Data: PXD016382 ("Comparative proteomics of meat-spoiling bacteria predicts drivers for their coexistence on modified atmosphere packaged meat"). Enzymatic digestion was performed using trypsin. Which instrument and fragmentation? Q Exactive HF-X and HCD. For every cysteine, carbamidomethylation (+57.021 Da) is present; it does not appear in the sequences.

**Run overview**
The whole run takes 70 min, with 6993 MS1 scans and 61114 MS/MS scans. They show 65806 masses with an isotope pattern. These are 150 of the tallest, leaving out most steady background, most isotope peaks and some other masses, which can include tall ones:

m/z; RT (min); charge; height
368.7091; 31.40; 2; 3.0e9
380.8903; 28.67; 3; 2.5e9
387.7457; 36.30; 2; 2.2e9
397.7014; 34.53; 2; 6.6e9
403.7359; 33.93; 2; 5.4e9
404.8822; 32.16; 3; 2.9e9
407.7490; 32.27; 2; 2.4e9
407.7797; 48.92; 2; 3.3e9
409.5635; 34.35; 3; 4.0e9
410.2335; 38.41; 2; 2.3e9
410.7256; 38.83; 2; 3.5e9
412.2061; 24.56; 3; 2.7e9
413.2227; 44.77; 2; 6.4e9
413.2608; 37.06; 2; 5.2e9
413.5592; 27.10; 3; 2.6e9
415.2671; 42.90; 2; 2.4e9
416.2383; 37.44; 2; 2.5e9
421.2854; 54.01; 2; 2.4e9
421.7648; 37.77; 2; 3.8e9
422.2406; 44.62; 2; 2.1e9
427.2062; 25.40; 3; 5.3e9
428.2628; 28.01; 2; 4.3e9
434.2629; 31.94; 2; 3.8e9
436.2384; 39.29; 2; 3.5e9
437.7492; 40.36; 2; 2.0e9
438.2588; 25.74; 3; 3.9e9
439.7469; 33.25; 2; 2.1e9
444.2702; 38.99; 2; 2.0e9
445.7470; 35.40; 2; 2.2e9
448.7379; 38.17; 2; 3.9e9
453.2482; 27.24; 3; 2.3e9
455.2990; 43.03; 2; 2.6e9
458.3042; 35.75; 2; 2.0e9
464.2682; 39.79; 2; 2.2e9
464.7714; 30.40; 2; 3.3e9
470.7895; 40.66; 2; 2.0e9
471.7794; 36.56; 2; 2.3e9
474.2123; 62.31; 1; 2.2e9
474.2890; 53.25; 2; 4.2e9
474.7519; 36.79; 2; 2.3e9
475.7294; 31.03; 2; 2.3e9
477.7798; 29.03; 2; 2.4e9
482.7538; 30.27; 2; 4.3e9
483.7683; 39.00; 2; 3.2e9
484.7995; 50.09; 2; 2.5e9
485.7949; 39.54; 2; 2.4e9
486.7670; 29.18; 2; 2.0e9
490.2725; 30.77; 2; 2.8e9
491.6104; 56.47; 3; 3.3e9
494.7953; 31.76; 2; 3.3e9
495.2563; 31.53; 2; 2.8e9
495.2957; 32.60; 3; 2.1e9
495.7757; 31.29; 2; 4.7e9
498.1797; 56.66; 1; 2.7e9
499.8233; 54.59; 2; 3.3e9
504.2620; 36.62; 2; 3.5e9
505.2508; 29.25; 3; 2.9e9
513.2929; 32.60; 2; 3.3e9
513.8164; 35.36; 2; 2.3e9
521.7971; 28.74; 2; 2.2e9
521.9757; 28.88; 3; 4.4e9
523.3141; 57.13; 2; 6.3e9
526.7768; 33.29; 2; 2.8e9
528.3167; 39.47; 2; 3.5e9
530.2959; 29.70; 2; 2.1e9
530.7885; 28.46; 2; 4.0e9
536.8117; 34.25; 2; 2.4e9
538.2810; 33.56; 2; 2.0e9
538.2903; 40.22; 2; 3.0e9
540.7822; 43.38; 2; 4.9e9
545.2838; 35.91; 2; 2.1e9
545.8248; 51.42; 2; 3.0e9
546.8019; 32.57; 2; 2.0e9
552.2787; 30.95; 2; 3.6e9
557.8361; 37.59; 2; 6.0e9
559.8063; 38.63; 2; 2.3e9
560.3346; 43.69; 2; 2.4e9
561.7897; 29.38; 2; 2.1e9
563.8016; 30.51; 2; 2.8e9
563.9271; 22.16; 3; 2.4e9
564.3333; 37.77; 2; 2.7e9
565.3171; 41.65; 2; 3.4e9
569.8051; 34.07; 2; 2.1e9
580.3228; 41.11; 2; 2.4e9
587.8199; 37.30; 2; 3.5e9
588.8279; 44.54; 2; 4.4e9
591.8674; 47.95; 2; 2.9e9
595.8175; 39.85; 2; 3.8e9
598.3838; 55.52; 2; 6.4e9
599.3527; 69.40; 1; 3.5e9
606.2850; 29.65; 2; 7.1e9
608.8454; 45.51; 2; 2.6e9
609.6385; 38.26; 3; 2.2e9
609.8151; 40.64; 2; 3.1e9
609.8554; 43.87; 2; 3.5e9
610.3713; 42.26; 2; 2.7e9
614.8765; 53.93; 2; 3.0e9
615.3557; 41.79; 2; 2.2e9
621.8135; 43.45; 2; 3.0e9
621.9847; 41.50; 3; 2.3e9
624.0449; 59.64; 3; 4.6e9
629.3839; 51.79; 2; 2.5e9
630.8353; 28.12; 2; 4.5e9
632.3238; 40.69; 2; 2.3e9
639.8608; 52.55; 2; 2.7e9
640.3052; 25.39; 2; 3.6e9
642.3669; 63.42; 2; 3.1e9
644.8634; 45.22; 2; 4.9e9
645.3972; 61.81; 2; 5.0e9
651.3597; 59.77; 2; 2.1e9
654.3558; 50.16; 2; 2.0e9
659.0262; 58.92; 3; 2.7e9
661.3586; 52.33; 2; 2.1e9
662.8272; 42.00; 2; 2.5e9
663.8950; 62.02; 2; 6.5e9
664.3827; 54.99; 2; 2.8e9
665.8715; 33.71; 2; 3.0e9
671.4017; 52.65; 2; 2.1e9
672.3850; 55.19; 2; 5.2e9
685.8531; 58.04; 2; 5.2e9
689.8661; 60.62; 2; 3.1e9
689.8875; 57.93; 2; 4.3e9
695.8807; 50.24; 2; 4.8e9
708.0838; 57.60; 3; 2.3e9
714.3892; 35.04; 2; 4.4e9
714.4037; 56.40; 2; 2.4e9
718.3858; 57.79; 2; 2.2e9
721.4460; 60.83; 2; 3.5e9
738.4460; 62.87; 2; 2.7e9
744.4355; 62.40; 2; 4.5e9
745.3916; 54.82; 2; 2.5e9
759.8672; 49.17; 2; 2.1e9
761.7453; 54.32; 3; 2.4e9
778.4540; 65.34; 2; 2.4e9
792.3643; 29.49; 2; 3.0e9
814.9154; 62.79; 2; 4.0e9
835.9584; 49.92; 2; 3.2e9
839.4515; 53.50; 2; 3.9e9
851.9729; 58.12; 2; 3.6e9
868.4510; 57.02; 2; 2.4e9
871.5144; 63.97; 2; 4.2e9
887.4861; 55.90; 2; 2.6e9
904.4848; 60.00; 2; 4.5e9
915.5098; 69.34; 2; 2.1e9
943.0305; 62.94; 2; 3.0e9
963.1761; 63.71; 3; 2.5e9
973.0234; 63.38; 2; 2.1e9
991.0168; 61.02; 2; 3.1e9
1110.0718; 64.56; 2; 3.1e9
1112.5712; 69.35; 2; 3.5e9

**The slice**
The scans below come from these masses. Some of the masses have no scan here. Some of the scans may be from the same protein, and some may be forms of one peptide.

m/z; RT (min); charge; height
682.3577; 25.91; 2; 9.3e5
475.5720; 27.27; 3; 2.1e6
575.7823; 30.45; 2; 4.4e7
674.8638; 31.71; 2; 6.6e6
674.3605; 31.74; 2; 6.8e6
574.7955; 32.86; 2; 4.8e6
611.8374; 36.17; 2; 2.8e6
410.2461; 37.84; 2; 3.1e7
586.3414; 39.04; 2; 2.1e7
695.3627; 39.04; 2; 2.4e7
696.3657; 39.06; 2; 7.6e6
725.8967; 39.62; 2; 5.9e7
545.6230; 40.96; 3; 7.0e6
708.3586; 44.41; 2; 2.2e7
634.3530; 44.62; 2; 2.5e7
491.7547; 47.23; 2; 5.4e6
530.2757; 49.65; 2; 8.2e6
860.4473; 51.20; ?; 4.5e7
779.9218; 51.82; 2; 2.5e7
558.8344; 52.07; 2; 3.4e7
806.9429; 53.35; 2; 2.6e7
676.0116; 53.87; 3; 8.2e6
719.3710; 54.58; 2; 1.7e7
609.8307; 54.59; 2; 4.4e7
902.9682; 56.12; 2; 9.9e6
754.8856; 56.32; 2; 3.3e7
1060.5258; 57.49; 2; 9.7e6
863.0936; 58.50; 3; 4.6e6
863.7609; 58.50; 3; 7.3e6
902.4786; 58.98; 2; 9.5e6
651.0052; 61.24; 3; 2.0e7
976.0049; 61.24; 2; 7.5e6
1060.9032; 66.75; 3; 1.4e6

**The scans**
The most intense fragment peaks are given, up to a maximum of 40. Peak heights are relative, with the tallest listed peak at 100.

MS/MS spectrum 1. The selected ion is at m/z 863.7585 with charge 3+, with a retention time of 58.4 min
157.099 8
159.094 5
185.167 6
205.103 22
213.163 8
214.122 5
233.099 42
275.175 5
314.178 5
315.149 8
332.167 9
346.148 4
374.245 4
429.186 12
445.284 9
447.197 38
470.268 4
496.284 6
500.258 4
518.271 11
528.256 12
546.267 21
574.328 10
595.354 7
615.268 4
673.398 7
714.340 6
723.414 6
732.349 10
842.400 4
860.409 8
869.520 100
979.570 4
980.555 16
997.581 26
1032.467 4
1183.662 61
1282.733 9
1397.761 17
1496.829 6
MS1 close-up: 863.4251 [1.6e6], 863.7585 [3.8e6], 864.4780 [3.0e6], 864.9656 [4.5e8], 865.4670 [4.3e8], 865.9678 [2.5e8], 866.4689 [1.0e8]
Candidate peptides: no confident match

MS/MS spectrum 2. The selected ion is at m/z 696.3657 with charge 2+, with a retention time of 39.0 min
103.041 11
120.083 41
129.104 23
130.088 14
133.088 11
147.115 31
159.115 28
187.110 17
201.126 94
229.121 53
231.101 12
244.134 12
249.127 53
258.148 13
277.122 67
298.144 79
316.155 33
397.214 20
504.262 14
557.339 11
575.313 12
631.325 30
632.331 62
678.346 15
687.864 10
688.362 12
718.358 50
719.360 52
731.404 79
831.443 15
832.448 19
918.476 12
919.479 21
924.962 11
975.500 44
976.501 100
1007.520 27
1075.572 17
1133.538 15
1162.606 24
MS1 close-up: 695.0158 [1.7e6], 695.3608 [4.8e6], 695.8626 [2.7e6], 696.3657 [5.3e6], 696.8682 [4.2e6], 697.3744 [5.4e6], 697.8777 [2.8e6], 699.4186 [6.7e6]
Candidate peptides:
* DISVGSLSGGNQQK picked at isotope +2 (prob. 0.99)
From: D-xylose ABC transporter ATP-binding protein (CKN69_09900, A0A7Z8CX54)
Identified fragments: 976.501 y10+ M+1, 201.126 a2+, 298.144 b3-H2O+, 632.331 y6+ M+1, 229.121 b2+, 719.360 y7+ M+1, 718.358 y7+, 975.500 y10+, 316.155 b3+, 147.115 y1+, 631.325 y6+, 129.104 y1-H2O+, 919.479 y9+ M+1, 397.214 b4-H2O+, 832.448 y8+ M+1, 831.443 y8+, 130.088 y1-NH3+, 258.148 y2-NH3+, 244.134 int SVG, 918.476 y9+

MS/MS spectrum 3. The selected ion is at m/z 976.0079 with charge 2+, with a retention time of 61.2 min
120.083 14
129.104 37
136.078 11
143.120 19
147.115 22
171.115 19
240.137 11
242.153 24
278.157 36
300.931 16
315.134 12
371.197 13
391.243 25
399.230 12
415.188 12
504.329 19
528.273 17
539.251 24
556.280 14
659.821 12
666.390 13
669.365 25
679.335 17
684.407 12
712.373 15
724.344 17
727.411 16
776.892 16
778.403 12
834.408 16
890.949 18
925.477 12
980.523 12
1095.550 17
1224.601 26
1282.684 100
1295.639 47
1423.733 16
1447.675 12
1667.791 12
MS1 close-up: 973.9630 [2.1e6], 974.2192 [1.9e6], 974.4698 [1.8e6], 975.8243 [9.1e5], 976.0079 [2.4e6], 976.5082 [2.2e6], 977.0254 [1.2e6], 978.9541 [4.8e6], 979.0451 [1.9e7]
Candidate peptides:
* GIIDEKAEDEFAELLMK (prob. 0.99)
From: a variant or close relative of D-xylose ABC transporter ATP-binding protein (CKN69_09900, A0A7Z8CX54)
Identified fragments: 1295.639 y11+, 129.104 y1-H2O+, 278.157 y2+, 1224.601 y10+, 391.243 y3+, 147.115 y1+, 504.329 y4+, 143.120 a2+, 171.115 b2+, 890.949 y15++, 1095.550 y9+, 528.273 b5+, 724.344 b13++, 834.408 y14++, 1423.733 y12+, 776.892 y13++, 727.411 b7+, 712.373 y12++, 120.083 immonium F, 980.523 y8+, 659.821 b12++, 399.230 b4+, 1447.675 b13+

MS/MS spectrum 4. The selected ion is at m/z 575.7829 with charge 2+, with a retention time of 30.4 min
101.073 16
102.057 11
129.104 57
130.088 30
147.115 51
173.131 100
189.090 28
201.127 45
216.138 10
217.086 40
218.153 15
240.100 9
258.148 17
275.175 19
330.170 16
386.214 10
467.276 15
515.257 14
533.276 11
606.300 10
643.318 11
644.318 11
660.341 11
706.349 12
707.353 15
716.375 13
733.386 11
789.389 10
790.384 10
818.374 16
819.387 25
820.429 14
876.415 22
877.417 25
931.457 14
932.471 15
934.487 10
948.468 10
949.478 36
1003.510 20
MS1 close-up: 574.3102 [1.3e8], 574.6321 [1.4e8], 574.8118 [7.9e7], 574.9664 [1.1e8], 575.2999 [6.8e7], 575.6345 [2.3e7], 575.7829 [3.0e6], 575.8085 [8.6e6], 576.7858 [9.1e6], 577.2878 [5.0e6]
Candidate peptides:
* SEATQENIMK (prob. 0.60)
From: D-xylose ABC transporter ATP-binding protein (CKN69_09900, A0A7Z8CX54), if the peptide is right
Identified fragments: 147.115 y1+, 217.086 b2+, 130.088 y1-NH3+, 189.090 a2+

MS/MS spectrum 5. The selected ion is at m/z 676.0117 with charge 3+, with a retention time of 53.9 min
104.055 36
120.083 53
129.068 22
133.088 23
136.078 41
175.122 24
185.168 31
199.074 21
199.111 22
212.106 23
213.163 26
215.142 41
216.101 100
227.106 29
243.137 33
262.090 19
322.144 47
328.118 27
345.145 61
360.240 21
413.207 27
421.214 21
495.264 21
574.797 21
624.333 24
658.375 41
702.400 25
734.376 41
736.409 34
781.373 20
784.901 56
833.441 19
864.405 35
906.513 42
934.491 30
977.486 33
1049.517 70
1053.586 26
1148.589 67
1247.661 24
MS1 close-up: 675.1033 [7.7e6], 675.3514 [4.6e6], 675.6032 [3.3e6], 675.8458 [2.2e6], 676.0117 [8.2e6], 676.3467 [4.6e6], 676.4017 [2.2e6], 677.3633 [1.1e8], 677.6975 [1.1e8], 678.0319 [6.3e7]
Candidate peptides:
* TNELTGYVVDTMNEVGKR (prob. 0.99)
From: Transporter substrate-binding domain-containing protein (MX635_01400, A0AAW8R6K0)
Identified fragments: 216.101 b2+, 1049.517 y9+, 1148.589 y10+, 345.145 b3+, 784.901 y14++, 322.144 int TGY, 215.142 int LT, 136.078 immonium Y, 734.376 y13++, 104.055 immonium M, 243.137 int EL, 934.491 y8+, 328.118 b3-NH3+, 702.400 y6+, 624.333 y11++, 1247.661 y11+, 175.122 y1+, 421.214 int TGYV, 360.240 y3+, 574.797 y10++, 199.074 b2-NH3+, 833.441 y7+

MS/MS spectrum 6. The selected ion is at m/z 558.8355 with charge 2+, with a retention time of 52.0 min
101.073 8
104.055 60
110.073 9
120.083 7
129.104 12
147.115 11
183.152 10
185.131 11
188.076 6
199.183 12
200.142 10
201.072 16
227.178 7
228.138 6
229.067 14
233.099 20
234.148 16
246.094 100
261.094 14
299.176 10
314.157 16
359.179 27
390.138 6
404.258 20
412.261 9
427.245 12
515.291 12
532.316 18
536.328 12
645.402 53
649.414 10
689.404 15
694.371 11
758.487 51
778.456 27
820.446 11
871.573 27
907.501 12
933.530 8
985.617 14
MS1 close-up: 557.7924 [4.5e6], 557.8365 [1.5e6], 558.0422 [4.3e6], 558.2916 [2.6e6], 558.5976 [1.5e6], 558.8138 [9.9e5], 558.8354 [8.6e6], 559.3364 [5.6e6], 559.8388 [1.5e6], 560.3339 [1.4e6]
Candidate peptides:
* MNILLQGISK (prob. 0.99)
From: D-xylose ABC transporter ATP-binding protein (CKN69_09900, A0A7Z8CX54)
Identified fragments: 246.094 b2+, 104.055 immonium M, 645.402 y6+, 758.487 y7+, 871.573 y8+, 359.179 b3+, 404.258 y4+, 532.316 y5+, 234.148 y2+, 229.067 b2-NH3+, 985.617 y9+, 199.183 int IL-CO, 129.104 y1-H2O+, 515.291 y5-NH3+, 147.115 y1+, 200.142 int NI-CO, 299.176 int LQG, 412.261 int LLQG, 101.073 immonium Q, 227.178 int IL, 228.138 int NI

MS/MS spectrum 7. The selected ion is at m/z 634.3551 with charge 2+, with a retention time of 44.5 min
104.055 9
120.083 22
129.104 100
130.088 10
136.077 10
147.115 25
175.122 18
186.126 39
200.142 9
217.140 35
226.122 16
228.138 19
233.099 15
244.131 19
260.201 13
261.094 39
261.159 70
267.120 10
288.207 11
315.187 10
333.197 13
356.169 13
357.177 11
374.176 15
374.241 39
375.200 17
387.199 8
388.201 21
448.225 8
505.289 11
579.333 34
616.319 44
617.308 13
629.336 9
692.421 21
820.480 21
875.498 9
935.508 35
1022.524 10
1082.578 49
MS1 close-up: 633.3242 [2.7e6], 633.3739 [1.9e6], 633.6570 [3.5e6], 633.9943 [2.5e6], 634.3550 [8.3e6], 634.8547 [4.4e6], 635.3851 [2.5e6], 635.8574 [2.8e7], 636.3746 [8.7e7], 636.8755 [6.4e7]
Candidate peptides:
* GKFDQISFAVR (prob. 0.99)
From: D-xylose ABC transporter ATP-binding protein (CKN69_09900, A0A7Z8CX54)
Identified fragments: 1082.578 y9+, 186.126 b2+, 935.508 y8+, 579.333 y5+, 120.083 immonium F, 692.421 y6+, 820.480 y7+, 175.122 y1+, 333.197 b3+, 315.187 b3-H2O+, 448.225 b4+

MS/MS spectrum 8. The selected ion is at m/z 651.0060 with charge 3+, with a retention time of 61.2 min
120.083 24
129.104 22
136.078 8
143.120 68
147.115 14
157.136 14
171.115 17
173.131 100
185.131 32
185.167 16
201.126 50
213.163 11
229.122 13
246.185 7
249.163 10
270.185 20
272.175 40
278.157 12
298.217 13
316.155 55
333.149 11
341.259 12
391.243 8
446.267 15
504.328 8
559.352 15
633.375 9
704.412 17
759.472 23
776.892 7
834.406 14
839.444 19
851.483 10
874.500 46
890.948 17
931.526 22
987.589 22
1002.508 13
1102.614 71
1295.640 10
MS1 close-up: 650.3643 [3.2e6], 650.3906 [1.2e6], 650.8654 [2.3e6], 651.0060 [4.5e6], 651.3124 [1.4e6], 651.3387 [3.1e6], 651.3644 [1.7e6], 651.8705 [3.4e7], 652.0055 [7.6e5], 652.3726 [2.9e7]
Same neutral mass as scan 3, at another charge and at about the same time. The peaks in common include that scan's y1+, y2+, y3+, y4+, y11+, y13++, y14++ and y15++.
Candidate peptides:
* GIIDEKAEDEFAELLMK (prob. 0.99)
From: a variant or close relative of D-xylose ABC transporter ATP-binding protein (CKN69_09900, A0A7Z8CX54)
Identified fragments: 143.120 a2+, 120.083 immonium F, 129.104 y1-H2O+, 704.412 y6+, 890.948 y15++, 171.115 b2+, 834.406 y14++, 147.115 y1+, 278.157 y2+, 1295.640 y11+, 851.483 y7+, 633.375 y5+, 391.243 y3+, 504.328 y4+, 776.892 y13++

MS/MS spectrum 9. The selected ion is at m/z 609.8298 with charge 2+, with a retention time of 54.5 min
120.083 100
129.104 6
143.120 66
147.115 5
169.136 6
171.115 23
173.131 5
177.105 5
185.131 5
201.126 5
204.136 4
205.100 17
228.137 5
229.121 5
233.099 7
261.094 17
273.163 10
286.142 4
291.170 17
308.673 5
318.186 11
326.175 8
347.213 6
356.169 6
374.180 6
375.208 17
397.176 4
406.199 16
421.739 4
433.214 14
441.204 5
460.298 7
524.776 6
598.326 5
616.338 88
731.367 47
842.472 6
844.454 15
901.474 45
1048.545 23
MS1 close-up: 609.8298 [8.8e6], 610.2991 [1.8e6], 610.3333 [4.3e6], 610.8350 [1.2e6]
Candidate peptides:
* GIFGIDPIDSGK (prob. 0.99)
From: D-xylose ABC transporter ATP-binding protein (CKN69_09900, A0A7Z8CX54)
Identified fragments: 120.083 immonium F, 616.338 y6+, 143.120 a2+, 731.367 y7+, 901.474 y9+, 171.115 b2+, 1048.545 y10+, 205.100 int FG, 375.208 b4+, 291.170 y3+, 406.199 y4+, 844.454 y8+, 433.214 int FGID, 318.186 b3+, 273.163 y3-H2O+, 326.175 int IDP, 347.213 a4+, 129.104 y1-H2O+, 524.776 y10++, 229.121 int ID, 201.126 int ID-CO, 441.204 int DPID, 177.105 int FG-CO, 147.115 y1+, 598.326 y6-H2O+, 308.673 y6++, 286.142 int GID, 204.136 y2+

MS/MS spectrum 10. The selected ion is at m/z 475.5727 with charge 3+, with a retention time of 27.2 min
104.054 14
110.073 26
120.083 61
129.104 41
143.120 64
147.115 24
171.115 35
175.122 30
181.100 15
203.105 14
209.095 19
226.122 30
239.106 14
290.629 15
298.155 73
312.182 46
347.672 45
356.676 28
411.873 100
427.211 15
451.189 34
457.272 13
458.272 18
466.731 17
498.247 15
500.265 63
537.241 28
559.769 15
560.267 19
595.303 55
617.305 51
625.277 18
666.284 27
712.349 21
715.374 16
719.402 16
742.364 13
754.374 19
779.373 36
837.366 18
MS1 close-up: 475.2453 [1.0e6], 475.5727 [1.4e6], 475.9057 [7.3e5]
Candidate peptides: none found

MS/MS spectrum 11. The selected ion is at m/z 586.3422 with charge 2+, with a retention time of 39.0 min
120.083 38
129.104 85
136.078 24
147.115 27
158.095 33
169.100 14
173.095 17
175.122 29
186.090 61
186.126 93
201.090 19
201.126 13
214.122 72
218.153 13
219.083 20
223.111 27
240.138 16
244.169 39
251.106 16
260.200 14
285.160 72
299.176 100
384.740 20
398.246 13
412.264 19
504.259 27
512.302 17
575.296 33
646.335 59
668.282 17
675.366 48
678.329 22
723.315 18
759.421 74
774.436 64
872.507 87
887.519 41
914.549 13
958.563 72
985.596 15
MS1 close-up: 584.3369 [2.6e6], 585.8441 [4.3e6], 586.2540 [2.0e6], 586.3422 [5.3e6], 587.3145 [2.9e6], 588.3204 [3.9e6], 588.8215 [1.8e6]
Candidate peptides:
* NVAIVYISHR (prob. 0.99)
From: D-xylose ABC transporter ATP-binding protein (CKN69_09900, A0A7Z8CX54)
Identified fragments: 186.126 a2+, 958.563 y8+, 285.160 b3+, 214.122 b2+, 774.436 y6+, 675.366 y5+, 887.519 y7+, 158.095 y1-NH3+, 175.122 y1+, 136.078 immonium Y, 512.302 y4+, 398.246 b4+
Likely also present: NAIILAAGQGSR, charge 2, m/z 585.84; its peaks: 186.090 b2+, 299.176 b3+, 412.264 b4+, 504.259 y5+, 575.296 y6+, 646.335 y7+, 759.421 y8+, 872.507 y9+, 985.596 y10+

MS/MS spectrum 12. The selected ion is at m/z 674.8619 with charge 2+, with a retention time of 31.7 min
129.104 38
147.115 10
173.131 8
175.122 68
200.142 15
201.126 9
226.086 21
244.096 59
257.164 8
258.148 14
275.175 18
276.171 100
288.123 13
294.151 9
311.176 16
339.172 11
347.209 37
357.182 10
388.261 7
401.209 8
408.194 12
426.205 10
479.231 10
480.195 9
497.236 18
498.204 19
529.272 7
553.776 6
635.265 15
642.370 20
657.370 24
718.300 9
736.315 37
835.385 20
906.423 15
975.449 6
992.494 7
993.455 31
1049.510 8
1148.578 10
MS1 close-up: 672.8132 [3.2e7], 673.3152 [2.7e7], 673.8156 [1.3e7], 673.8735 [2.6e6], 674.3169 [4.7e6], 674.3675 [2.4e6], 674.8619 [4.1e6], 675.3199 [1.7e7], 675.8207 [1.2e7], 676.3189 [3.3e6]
Candidate peptides:
* AKVDEQLSAMQK picked at isotope +1 (prob. 0.85)
From: Transporter substrate-binding domain-containing protein (MX635_01400, A0AAW8R6K0)
Identified fragments: 129.104 y1-H2O+, 275.175 y2+, 200.142 b2+, 258.148 y2-NH3+, 1148.578 y10+, 147.115 y1+, 257.164 y2-H2O+, 1049.510 y9+

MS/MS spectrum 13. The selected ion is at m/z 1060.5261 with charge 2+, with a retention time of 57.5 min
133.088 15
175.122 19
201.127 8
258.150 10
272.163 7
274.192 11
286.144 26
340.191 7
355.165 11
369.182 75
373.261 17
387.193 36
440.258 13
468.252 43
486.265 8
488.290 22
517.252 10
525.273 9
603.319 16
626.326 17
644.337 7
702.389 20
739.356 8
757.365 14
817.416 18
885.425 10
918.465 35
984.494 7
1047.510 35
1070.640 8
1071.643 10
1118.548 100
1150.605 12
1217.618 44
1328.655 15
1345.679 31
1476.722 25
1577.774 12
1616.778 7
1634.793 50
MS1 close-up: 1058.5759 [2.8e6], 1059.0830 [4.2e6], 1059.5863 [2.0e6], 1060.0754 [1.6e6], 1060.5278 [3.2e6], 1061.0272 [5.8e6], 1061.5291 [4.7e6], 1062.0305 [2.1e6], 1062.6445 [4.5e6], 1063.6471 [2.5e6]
Candidate peptides:
* DGLTVGTMQVAETDVDDVVR (prob. 0.99)
From: D-xylose ABC transporter ATP-binding protein (CKN69_09900, A0A7Z8CX54)
Identified fragments: 1118.548 y10+, 369.182 b4-H2O+, 1634.793 y15+, 1217.618 y11+, 468.252 b5-H2O+, 387.193 b4+, 1047.510 y9+, 918.465 y8+, 1345.679 y12+, 286.144 b3+, 1476.722 y13+, 488.290 y4+, 702.389 y6+, 175.122 y1+, 817.416 y7+, 373.261 y3+, 626.326 b7-H2O+, 603.319 y5+, 1328.655 y12-NH3+, 757.365 b8-H2O+, 1577.774 y14+, 274.192 y2+, 885.425 b9-H2O+, 258.150 a3+, 525.273 b6-H2O+, 486.265 b5+, 201.127 int TV, 984.494 b10-H2O+, 644.337 b7+, 272.163 int GLT, 1616.778 y15-H2O+

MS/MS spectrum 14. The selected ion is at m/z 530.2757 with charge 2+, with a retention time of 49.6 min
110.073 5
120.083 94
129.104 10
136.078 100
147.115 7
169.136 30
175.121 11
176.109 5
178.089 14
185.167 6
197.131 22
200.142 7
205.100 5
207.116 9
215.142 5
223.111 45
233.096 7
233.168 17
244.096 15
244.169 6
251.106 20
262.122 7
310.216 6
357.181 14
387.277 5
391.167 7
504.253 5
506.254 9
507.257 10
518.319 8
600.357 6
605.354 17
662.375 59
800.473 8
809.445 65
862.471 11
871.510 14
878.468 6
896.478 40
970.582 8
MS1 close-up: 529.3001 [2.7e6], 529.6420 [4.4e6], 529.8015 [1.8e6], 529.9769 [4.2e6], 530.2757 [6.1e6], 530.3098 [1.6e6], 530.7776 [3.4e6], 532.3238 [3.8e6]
Candidate peptides:
* YSFGSMIVR (prob. 0.99)
From: Transporter substrate-binding domain-containing protein (MX635_01400, A0AAW8R6K0)
Identified fragments: 136.078 immonium Y, 120.083 immonium F, 809.445 y7+, 662.375 y6+, 223.111 a2+, 896.478 y8+, 251.106 b2+, 605.354 y5+, 175.121 y1+, 518.319 y4+, 233.096 b2-H2O+, 878.468 y8-H2O+, 387.277 y3+, 205.100 int FG
Likely also present: IFNELVASLNNKPK, charge 3, m/z 529.64; its peaks: 147.115 y1+, 244.169 y2+, 504.253 b4+, 600.357 y5+, 800.473 y7+, 871.510 y8+, 970.582 y9+

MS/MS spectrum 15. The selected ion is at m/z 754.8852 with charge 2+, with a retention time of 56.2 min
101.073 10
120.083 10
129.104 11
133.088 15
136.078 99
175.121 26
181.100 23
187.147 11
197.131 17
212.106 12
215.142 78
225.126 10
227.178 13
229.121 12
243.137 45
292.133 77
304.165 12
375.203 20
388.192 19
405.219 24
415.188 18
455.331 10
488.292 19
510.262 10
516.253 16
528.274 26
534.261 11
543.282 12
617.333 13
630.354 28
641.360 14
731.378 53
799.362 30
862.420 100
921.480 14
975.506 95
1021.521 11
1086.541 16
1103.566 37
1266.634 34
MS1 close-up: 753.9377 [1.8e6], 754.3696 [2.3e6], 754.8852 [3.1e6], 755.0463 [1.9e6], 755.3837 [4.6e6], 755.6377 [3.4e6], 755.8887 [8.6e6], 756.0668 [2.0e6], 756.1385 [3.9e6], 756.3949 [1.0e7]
Candidate peptides:
* EIYQLMNELAER (prob. 0.99)
From: D-xylose ABC transporter ATP-binding protein (CKN69_09900, A0A7Z8CX54)
Identified fragments: 862.420 y7+, 136.078 immonium Y, 975.506 y8+, 215.142 a2+, 292.133 int YQ, 731.378 y6+, 243.137 b2+, 1103.566 y9+, 1266.634 y10+, 175.121 y1+, 405.219 int IYQ, 375.203 y3+, 488.292 y4+, 388.192 b3-H2O+, 516.253 b4-H2O+, 1086.541 y9-NH3+, 617.333 y5+, 304.165 y2+, 543.282 y9-H2O++, 534.261 b4+, 101.073 immonium Q, 225.126 b2-H2O+

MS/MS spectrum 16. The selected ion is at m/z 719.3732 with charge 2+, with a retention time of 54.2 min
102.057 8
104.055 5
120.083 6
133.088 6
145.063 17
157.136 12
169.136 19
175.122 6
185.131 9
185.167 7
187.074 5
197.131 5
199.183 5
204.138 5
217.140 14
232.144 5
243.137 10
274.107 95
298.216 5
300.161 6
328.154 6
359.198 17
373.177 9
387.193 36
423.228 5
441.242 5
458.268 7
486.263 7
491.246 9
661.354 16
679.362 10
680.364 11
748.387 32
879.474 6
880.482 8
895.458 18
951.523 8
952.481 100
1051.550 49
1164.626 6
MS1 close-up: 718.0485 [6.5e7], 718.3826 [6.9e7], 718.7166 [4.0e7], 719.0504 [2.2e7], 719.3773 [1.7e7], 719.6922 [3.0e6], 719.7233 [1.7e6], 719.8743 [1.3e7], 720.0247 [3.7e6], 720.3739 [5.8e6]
Candidate peptides:
* SGEIVGFSGLMGAGR (prob. 0.99)
From: D-xylose ABC transporter ATP-binding protein (CKN69_09900, A0A7Z8CX54)
Identified fragments: 952.481 y10+, 274.107 b3+, 1051.550 y11+, 387.193 b4+, 748.387 y8+, 895.458 y9+, 359.198 a4+, 145.063 b2+, 661.354 y7+, 243.137 int EI, 491.246 y5+, 102.057 immonium E, 486.263 b5+, 458.268 a5+, 175.122 y1+, 300.161 int GEI, 120.083 immonium F, 1164.626 y12+, 104.055 immonium M, 187.074 int GE, 232.144 y2+

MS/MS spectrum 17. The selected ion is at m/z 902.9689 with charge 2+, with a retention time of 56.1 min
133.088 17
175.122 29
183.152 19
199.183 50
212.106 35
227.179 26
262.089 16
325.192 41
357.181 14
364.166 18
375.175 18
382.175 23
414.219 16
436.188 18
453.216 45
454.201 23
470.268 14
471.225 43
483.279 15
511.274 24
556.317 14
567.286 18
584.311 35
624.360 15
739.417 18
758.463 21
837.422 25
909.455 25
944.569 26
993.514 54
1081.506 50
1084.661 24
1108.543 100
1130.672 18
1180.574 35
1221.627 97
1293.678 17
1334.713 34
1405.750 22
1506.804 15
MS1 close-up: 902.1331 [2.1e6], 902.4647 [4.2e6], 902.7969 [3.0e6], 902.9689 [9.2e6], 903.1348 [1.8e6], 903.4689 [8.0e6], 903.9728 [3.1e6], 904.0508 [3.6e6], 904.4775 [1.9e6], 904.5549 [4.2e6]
Candidate peptides:
* NPSTAILN[Deamidated]GVGFLTEDR (prob. 0.99)
From: D-xylose ABC transporter ATP-binding protein (CKN69_09900, A0A7Z8CX54)
Identified fragments: 1108.543 y10+, 1221.627 y11+, 993.514 y9+, 199.183 int IL-CO, 453.216 b5-H2O+, 471.225 b5+, 584.311 b6+, 212.106 b2+, 1334.713 y12+, 175.122 y1+, 227.179 int IL, 837.422 y7+, 454.201 b5-NH3+, 382.175 b4-H2O+, 1405.750 y13+, 567.286 b6-NH3+, 1506.804 y14+, 357.181 int PSTA, 470.268 int PSTAI, 556.317 a6+

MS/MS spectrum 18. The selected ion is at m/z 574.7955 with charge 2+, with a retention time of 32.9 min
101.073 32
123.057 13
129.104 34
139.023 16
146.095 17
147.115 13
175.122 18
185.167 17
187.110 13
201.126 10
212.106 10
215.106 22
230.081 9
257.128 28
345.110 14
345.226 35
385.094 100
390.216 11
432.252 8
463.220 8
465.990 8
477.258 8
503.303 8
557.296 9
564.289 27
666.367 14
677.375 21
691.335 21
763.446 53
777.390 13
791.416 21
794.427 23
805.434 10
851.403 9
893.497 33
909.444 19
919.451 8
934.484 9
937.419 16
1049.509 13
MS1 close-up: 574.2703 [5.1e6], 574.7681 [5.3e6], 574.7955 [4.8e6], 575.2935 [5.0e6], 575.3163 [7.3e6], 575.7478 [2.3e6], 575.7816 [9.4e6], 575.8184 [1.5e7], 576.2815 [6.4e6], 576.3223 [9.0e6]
Candidate peptides:
* VDEQLSAMQK (prob. 0.99)
From: Transporter substrate-binding domain-containing protein (MX635_01400, A0AAW8R6K0)
Identified fragments: 129.104 y1-H2O+, 101.073 immonium Q, 564.289 y5+, 215.106 b2+, 677.375 y6+, 187.110 a2+, 1049.509 y9+, 147.115 y1+, 805.434 y7+, 934.484 y8+, 477.258 y4+

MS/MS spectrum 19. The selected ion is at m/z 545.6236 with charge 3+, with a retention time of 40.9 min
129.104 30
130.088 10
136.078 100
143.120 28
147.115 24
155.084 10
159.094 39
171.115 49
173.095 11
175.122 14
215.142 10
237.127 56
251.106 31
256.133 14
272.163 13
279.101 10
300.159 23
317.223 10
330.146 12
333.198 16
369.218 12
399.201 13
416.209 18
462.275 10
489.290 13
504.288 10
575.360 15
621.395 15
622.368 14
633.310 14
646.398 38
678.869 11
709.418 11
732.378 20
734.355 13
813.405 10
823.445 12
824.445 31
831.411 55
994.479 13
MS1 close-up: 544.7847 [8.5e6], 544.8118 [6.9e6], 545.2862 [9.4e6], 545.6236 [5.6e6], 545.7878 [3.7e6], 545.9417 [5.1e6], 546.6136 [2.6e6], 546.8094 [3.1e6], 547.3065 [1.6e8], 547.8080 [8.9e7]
Candidate peptides:
* VATPGTLYPTSFHDK picked at isotope +1 (prob. 0.99)
From: Transporter substrate-binding domain-containing protein (MX635_01400, A0AAW8R6K0)
Identified fragments: 136.078 immonium Y, 831.411 y7+, 171.115 b2+, 129.104 y1-H2O+, 143.120 a2+, 147.115 y1+, 732.378 y13++, 416.209 y7++, 622.368 b7-H2O+, 633.310 y5+, 256.133 int TPG, 734.355 y6+, 399.201 y3+, 272.163 b3+, 994.479 y8+, 369.218 b4+, 173.095 int AT, 813.405 y7-H2O+, 215.142 int TL, 155.084 int PG, 130.088 y1-NH3+

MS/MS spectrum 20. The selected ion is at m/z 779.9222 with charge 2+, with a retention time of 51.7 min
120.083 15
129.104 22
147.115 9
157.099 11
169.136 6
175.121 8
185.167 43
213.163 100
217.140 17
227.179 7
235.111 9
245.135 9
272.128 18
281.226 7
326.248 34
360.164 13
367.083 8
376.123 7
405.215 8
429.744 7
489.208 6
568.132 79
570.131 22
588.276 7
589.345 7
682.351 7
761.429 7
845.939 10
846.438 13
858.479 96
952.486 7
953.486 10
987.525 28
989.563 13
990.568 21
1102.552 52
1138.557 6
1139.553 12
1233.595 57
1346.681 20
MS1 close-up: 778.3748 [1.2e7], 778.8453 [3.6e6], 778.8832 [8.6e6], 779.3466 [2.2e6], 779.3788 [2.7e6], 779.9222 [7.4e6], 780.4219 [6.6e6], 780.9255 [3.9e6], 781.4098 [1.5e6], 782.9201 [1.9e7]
Candidate peptides:
* VLIMDEPTAALTER (prob. 0.99)
From: D-xylose ABC transporter ATP-binding protein (CKN69_09900, A0A7Z8CX54)
Identified fragments: 213.163 b2+, 858.479 y8+, 1233.595 y11+, 1102.552 y10+, 185.167 a2+, 326.248 b3+, 987.525 y9+, 1346.681 y12+, 217.140 int IM-CO, 360.164 int IMD, 245.135 int IM, 405.215 y3+, 175.121 y1+, 429.744 y8++, 761.429 y7+, 376.123 int MDE, 952.486 b9-H2O+, 227.179 int LI, 489.208 int IMDE

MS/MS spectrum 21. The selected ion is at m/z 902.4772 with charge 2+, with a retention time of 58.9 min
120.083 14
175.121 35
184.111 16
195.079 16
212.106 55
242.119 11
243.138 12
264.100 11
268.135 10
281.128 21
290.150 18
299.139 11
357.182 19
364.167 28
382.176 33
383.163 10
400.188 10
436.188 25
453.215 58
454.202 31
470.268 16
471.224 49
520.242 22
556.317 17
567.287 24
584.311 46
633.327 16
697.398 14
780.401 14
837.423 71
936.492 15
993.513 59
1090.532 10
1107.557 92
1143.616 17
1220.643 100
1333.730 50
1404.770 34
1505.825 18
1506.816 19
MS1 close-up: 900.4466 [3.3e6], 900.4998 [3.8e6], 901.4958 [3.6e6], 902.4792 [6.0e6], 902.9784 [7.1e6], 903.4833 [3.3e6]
Compared with scan 17, this peptide measures about 0.98 Da lighter. Recurring here: that scan's b2+, b5+, b6+, y1+, y7+ and y9+. Moved by the same mass: scan 17's y10+ to 1107.557, y11+ to 1220.643, y12+ to 1333.730, y13+ to 1404.770, y14+ to 1505.825.
Candidate peptides:
* NPSTAILNGVGFLTEDR (prob. 0.99)
From: D-xylose ABC transporter ATP-binding protein (CKN69_09900, A0A7Z8CX54)
Identified fragments: 1220.643 y11+, 1107.557 y10+, 837.423 y7+, 993.513 y9+, 453.215 b5-H2O+, 212.106 b2+, 1333.730 y12+, 471.224 b5+, 584.311 b6+, 175.121 y1+, 1404.770 y13+, 382.176 b4-H2O+, 454.202 b5-NH3+, 567.287 b6-NH3+, 520.242 y4+, 281.128 b3-H2O+, 1506.816 y14+ M+1, 357.182 int PSTA, 290.150 y2+, 1505.825 y14+, 556.317 a6+, 184.111 a2+, 633.327 y5+, 470.268 int PSTAI, 195.079 b2-NH3+, 936.492 y8+, 697.398 b7+, 120.083 immonium F, 780.401 y6+, 299.139 b3+, 400.188 b4+, 1090.532 y10-NH3+, 383.163 b4-NH3+

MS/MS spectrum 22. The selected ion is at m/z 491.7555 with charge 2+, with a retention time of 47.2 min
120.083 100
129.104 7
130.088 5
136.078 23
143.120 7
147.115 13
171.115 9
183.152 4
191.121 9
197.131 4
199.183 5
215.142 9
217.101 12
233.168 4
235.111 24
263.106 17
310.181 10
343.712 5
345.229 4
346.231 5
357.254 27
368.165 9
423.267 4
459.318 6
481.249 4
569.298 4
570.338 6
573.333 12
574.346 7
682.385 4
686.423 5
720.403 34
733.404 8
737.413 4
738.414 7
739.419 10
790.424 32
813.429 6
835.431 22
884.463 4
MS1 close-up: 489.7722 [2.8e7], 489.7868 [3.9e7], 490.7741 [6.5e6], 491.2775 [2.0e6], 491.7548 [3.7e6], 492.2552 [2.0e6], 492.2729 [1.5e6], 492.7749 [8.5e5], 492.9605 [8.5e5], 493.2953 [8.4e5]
Candidate peptides:
* FDFSEPIK (prob. 0.99)
From: Transporter substrate-binding domain-containing protein (MX635_01400, A0AAW8R6K0)
Identified fragments: 120.083 immonium F, 720.403 y6+, 357.254 y3+, 235.111 a2+, 835.431 y7+, 263.106 b2+, 147.115 y1+, 573.333 y5+, 129.104 y1-H2O+, 130.088 y1-NH3+

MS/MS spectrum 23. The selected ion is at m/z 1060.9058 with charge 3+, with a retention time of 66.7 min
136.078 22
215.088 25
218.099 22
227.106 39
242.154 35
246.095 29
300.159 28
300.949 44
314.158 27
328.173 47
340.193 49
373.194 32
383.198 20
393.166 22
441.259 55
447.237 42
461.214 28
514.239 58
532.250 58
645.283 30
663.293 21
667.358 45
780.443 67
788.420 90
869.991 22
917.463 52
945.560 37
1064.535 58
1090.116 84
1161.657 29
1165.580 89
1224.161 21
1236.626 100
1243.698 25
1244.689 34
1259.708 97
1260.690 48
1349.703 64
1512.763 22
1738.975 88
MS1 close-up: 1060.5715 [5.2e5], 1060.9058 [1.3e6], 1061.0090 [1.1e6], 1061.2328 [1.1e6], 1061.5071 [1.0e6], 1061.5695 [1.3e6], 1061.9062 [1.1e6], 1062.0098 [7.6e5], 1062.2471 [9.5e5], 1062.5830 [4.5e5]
Candidate peptides:
* MTVEAMPEIPVMIPEIYYKPTSIGLVMK (prob. 0.60)
From: Transporter substrate-binding domain-containing protein (MX635_01400, A0AAW8R6K0), if the peptide is right
Identified fragments: 1259.708 y22++, 1738.975 y15+, 1090.116 y19++, 532.250 b5+, 514.239 b5-H2O+, 441.259 int IPVM, 340.193 int PEI, 328.173 int PVM, 667.358 int PEIPVM, 945.560 y9+, 645.283 b6-H2O+, 300.159 int VEA, 461.214 b4+, 314.158 b3-H2O+, 215.088 b2-H2O+, 136.078 immonium Y, 869.991 y15++, 663.293 b6+

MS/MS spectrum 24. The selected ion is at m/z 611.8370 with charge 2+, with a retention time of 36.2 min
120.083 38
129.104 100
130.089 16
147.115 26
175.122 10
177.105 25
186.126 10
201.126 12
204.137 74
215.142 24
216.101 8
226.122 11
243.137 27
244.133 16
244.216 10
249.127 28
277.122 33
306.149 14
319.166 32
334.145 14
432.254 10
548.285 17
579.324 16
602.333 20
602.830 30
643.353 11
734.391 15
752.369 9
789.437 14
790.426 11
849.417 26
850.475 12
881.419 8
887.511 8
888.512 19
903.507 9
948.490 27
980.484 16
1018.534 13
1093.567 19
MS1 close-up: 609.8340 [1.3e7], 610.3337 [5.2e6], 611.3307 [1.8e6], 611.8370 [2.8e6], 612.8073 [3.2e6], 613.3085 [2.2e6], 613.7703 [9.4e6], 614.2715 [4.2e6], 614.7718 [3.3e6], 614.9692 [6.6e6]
Candidate peptides:
* KDQGTIFIDGK picked at isotope +1 (prob. 0.99)
From: D-xylose ABC transporter ATP-binding protein (CKN69_09900, A0A7Z8CX54)
Identified fragments: 129.104 y1-H2O+, 204.137 y2+, 120.083 immonium F, 319.166 y3+, 602.830 p-H2O++ M+1, 147.115 y1+, 602.333 p-H2O++, 1093.567 y10+, 130.089 y1-NH3+, 579.324 y5+, 244.133 b2+, 1018.534 b9+, 850.475 y8+, 790.426 b7+, 643.353 b6+, 226.122 b2-H2O+, 186.126 y2-H2O+, 432.254 y4+, 903.507 b8+

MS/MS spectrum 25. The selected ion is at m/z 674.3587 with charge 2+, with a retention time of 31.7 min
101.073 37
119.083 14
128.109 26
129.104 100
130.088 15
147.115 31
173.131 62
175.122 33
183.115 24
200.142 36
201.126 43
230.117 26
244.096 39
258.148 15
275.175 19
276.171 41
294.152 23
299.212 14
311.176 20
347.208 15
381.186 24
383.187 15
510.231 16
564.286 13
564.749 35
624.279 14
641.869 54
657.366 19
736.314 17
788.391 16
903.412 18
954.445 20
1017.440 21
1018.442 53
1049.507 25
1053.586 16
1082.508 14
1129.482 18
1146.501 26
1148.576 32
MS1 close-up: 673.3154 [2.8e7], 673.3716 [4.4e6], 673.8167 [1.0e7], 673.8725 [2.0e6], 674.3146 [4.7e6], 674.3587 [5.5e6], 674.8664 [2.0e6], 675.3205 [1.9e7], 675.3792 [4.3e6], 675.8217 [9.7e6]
Against scan 18, the neutral mass is about 199.13 Da heavier. The peaks in common include scan 18's y1+, y5+ and y9+.
Candidate peptides:
* AKVDEQLSAMQK (prob. 0.90)
From: Transporter substrate-binding domain-containing protein (MX635_01400, A0AAW8R6K0)
Identified fragments: 129.104 y1-H2O+, 101.073 immonium Q, 200.142 b2+, 1148.576 y10+, 147.115 y1+, 1049.507 y9+, 183.115 b2-NH3+, 275.175 y2+, 258.148 y2-NH3+, 130.088 y1-NH3+, 299.212 b3+, 564.286 y5+

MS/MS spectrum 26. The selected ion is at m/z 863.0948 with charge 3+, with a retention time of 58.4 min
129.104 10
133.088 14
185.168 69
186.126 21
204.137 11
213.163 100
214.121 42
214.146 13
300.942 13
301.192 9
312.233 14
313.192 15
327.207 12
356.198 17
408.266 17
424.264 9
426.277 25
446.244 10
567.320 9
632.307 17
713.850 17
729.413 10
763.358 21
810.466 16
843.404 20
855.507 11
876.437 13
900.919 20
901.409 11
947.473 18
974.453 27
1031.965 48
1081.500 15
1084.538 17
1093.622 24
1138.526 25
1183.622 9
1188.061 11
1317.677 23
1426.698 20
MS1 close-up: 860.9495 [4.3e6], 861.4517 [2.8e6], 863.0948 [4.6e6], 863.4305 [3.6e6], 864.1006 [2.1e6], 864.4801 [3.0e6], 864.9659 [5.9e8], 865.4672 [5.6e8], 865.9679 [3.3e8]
Candidate peptides:
* VLVNVDFDCVGGEVHALMGENGAGK (prob. 0.99)
From: D-xylose ABC transporter ATP-binding protein (CKN69_09900, A0A7Z8CX54)
Identified fragments: 213.163 b2+, 185.168 a2+, 1031.965 y20++, 214.121 int VN, 974.453 y19++, 426.277 b4+, 1138.526 y22++, 763.358 y8+, 186.126 y2-H2O+, 1426.698 y15+, 900.919 y18++, 843.404 y17++, 947.473 y10+, 632.307 y7+, 1084.538 y11+, 713.850 y15++, 408.266 b4-H2O+, 313.192 int VNV, 1081.500 y21++, 312.233 b3+, 876.437 y9+, 327.207 int LVN, 1188.061 y23++, 204.137 y2+, 129.104 y1-H2O+, 446.244 y5+

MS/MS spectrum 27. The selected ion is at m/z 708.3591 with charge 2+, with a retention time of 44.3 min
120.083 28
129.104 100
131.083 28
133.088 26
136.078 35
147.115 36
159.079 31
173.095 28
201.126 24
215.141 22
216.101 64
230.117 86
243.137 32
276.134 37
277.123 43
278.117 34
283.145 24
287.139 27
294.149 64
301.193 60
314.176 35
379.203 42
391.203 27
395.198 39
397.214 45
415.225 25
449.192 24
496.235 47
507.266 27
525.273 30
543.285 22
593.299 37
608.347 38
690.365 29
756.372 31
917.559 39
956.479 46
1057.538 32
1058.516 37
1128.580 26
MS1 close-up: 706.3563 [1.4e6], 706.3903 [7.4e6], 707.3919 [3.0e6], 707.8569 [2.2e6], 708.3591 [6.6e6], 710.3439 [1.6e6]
Candidate peptides:
* SAGAATTVYMDISK picked at isotope +1 (prob. 0.99)
From: Transporter substrate-binding domain-containing protein (MX635_01400, A0AAW8R6K0)
Identified fragments: 129.104 y1-H2O+, 216.101 b3+, 956.479 y8+, 593.299 y5+, 147.115 y1+, 136.078 immonium Y, 1057.538 y9+, 756.372 y6+, 159.079 b2+, 131.083 a2+, 287.139 b4+, 1128.580 y10+

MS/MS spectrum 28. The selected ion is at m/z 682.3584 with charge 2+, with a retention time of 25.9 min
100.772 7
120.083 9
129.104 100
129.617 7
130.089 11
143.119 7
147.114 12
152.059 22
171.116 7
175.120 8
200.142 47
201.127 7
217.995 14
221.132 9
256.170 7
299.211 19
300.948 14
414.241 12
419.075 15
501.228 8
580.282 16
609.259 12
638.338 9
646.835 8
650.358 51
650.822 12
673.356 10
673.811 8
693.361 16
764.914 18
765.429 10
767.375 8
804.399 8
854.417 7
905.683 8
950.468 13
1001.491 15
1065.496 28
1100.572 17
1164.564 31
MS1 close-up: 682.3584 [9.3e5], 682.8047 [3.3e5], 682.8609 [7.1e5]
Against scan 25, this peptide measures about 16.00 Da heavier. The peaks in common include that scan's b2+, b3+ and y1+. Shifted by that mass: scan 25's y5+ to 580.282, y9+ to 1065.496, y10+ to 1164.564.
Candidate peptides:
* AKVDEQLSAM[Oxidation]QK (prob. 0.99)
From: Transporter substrate-binding domain-containing protein (MX635_01400, A0AAW8R6K0)
Identified fragments: 129.104 y1-H2O+, 650.358 p-CH4SO++, 200.142 b2+, 1164.564 y10+, 1065.496 y9+, 299.211 b3+, 1100.572 y10-CH4SO+, 693.361 y6+, 580.282 y5+, 950.468 y8+, 147.114 y1+, 414.241 b4+, 130.089 y1-NH3+, 673.356 p-H2O++, 804.399 y7-NH3+, 646.835 y11++

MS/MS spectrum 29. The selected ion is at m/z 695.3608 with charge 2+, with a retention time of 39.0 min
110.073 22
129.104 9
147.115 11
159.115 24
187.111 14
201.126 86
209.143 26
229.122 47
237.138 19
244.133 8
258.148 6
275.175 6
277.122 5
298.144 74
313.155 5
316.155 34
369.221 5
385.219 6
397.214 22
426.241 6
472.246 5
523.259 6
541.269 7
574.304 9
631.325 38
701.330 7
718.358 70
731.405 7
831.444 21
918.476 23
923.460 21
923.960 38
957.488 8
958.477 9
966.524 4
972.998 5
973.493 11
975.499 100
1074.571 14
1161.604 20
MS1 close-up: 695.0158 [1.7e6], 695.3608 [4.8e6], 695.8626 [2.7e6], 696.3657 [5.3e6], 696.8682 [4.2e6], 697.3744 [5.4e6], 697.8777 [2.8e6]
Candidate peptides:
* DISVGSLSGGNQQK (prob. 0.99)
From: D-xylose ABC transporter ATP-binding protein (CKN69_09900, A0A7Z8CX54)
Identified fragments: 975.499 y10+, 201.126 a2+, 298.144 b3-H2O+, 718.358 y7+, 229.122 b2+, 631.325 y6+, 316.155 b3+, 159.115 int SV-CO, 918.476 y9+, 397.214 b4-H2O+, 831.444 y8+, 1161.604 y12+, 187.111 int SV, 1074.571 y11+, 147.115 y1+, 958.477 y10-NH3+, 574.304 y5+, 129.104 y1-H2O+, 957.488 y10-H2O+, 244.133 int SVG, 541.269 b6-H2O+, 701.330 y7-NH3+, 275.175 y2+, 258.148 y2-NH3+, 472.246 b5+

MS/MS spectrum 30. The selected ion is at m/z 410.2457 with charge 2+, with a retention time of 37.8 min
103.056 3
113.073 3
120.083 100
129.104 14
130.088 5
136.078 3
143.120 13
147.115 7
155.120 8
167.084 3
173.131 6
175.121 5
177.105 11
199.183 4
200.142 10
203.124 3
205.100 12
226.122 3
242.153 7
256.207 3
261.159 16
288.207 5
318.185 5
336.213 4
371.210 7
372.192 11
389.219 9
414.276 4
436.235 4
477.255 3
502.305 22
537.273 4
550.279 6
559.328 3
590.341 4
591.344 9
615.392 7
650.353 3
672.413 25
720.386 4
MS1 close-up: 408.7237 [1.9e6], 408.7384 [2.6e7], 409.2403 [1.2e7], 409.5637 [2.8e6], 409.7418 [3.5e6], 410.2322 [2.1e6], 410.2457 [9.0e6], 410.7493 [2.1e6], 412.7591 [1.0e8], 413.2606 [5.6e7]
Candidate peptides:
* FGIIQNK (prob. 0.99)
From: D-xylose ABC transporter ATP-binding protein (CKN69_09900, A0A7Z8CX54)
Identified fragments: 120.083 immonium F, 672.413 y6+, 502.305 y4+, 261.159 y2+, 129.104 y1-H2O+, 205.100 b2+, 372.192 y3-NH3+, 177.105 a2+, 389.219 y3+, 615.392 y5+, 371.210 y3-H2O+, 242.153 int IQ, 147.115 y1+, 130.088 y1-NH3+, 318.185 b3+, 559.328 b5+

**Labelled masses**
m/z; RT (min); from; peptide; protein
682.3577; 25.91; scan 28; AKVDEQLSAM[Oxidation]QK; Transporter substrate-binding domain-containing protein (A0AAW8R6K0)
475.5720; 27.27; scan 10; no label; -
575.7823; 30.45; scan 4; SEATQENIMK (uncertain); D-xylose ABC transporter ATP-binding protein (A0A7Z8CX54), if the peptide is right
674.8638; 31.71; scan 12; AKVDEQLSAMQK picked at isotope +1; Transporter substrate-binding domain-containing protein (A0AAW8R6K0)
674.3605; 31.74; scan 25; AKVDEQLSAMQK; Transporter substrate-binding domain-containing protein (A0AAW8R6K0)
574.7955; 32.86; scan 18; VDEQLSAMQK; Transporter substrate-binding domain-containing protein (A0AAW8R6K0)
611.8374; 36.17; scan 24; KDQGTIFIDGK picked at isotope +1; D-xylose ABC transporter ATP-binding protein (A0A7Z8CX54)
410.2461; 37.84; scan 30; FGIIQNK; D-xylose ABC transporter ATP-binding protein (A0A7Z8CX54)
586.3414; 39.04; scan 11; NVAIVYISHR; D-xylose ABC transporter ATP-binding protein (A0A7Z8CX54)
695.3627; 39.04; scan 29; DISVGSLSGGNQQK; D-xylose ABC transporter ATP-binding protein (A0A7Z8CX54)
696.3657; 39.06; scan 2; DISVGSLSGGNQQK picked at isotope +2; D-xylose ABC transporter ATP-binding protein (A0A7Z8CX54)
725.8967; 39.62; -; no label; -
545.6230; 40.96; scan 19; VATPGTLYPTSFHDK picked at isotope +1; Transporter substrate-binding domain-containing protein (A0AAW8R6K0)
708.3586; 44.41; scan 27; SAGAATTVYMDISK picked at isotope +1; Transporter substrate-binding domain-containing protein (A0AAW8R6K0)
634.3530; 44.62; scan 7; GKFDQISFAVR; D-xylose ABC transporter ATP-binding protein (A0A7Z8CX54)
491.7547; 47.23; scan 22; FDFSEPIK; Transporter substrate-binding domain-containing protein (A0AAW8R6K0)
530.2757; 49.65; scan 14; YSFGSMIVR; Transporter substrate-binding domain-containing protein (A0AAW8R6K0)
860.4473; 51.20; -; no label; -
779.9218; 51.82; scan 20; VLIMDEPTAALTER; D-xylose ABC transporter ATP-binding protein (A0A7Z8CX54)
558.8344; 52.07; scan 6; MNILLQGISK; D-xylose ABC transporter ATP-binding protein (A0A7Z8CX54)
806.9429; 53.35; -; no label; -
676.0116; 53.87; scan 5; TNELTGYVVDTMNEVGKR; Transporter substrate-binding domain-containing protein (A0AAW8R6K0)
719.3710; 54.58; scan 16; SGEIVGFSGLMGAGR; D-xylose ABC transporter ATP-binding protein (A0A7Z8CX54)
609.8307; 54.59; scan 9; GIFGIDPIDSGK; D-xylose ABC transporter ATP-binding protein (A0A7Z8CX54)
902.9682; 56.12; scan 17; NPSTAILN[Deamidated]GVGFLTEDR; D-xylose ABC transporter ATP-binding protein (A0A7Z8CX54)
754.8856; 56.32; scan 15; EIYQLMNELAER; D-xylose ABC transporter ATP-binding protein (A0A7Z8CX54)
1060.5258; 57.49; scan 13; DGLTVGTMQVAETDVDDVVR; D-xylose ABC transporter ATP-binding protein (A0A7Z8CX54)
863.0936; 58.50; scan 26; VLVNVDFDCVGGEVHALMGENGAGK; D-xylose ABC transporter ATP-binding protein (A0A7Z8CX54)
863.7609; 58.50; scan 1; no label; -
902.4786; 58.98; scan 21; NPSTAILNGVGFLTEDR; D-xylose ABC transporter ATP-binding protein (A0A7Z8CX54)
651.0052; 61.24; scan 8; GIIDEKAEDEFAELLMK; a variant or close relative of D-xylose ABC transporter ATP-binding protein (A0A7Z8CX54)
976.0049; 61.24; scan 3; GIIDEKAEDEFAELLMK; a variant or close relative of D-xylose ABC transporter ATP-binding protein (A0A7Z8CX54)
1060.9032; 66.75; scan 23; MTVEAMPEIPVMIPEIYYKPTSIGLVMK (uncertain); Transporter substrate-binding domain-containing protein (A0AAW8R6K0), if the peptide is right

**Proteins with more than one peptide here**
- Scans 2, 3, 6, 7, 8, 9, 11, 13, 15, 16, 17, 20, 21, 24, 26, 29 and 30: 14 peptides of D-xylose ABC transporter ATP-binding protein (CKN69_09900, A0A7Z8CX54) or of its close relatives. Scan 4 may belong here too.
- Scans 5, 12, 14, 18, 19, 22, 25, 27 and 28: 7 peptides of Transporter substrate-binding domain-containing protein (MX635_01400, A0AAW8R6K0). These scans cover residues 53-67, 69-86, 127-143, 161-174 and 247-258 of its 290 residues. Scan 23 may belong here too.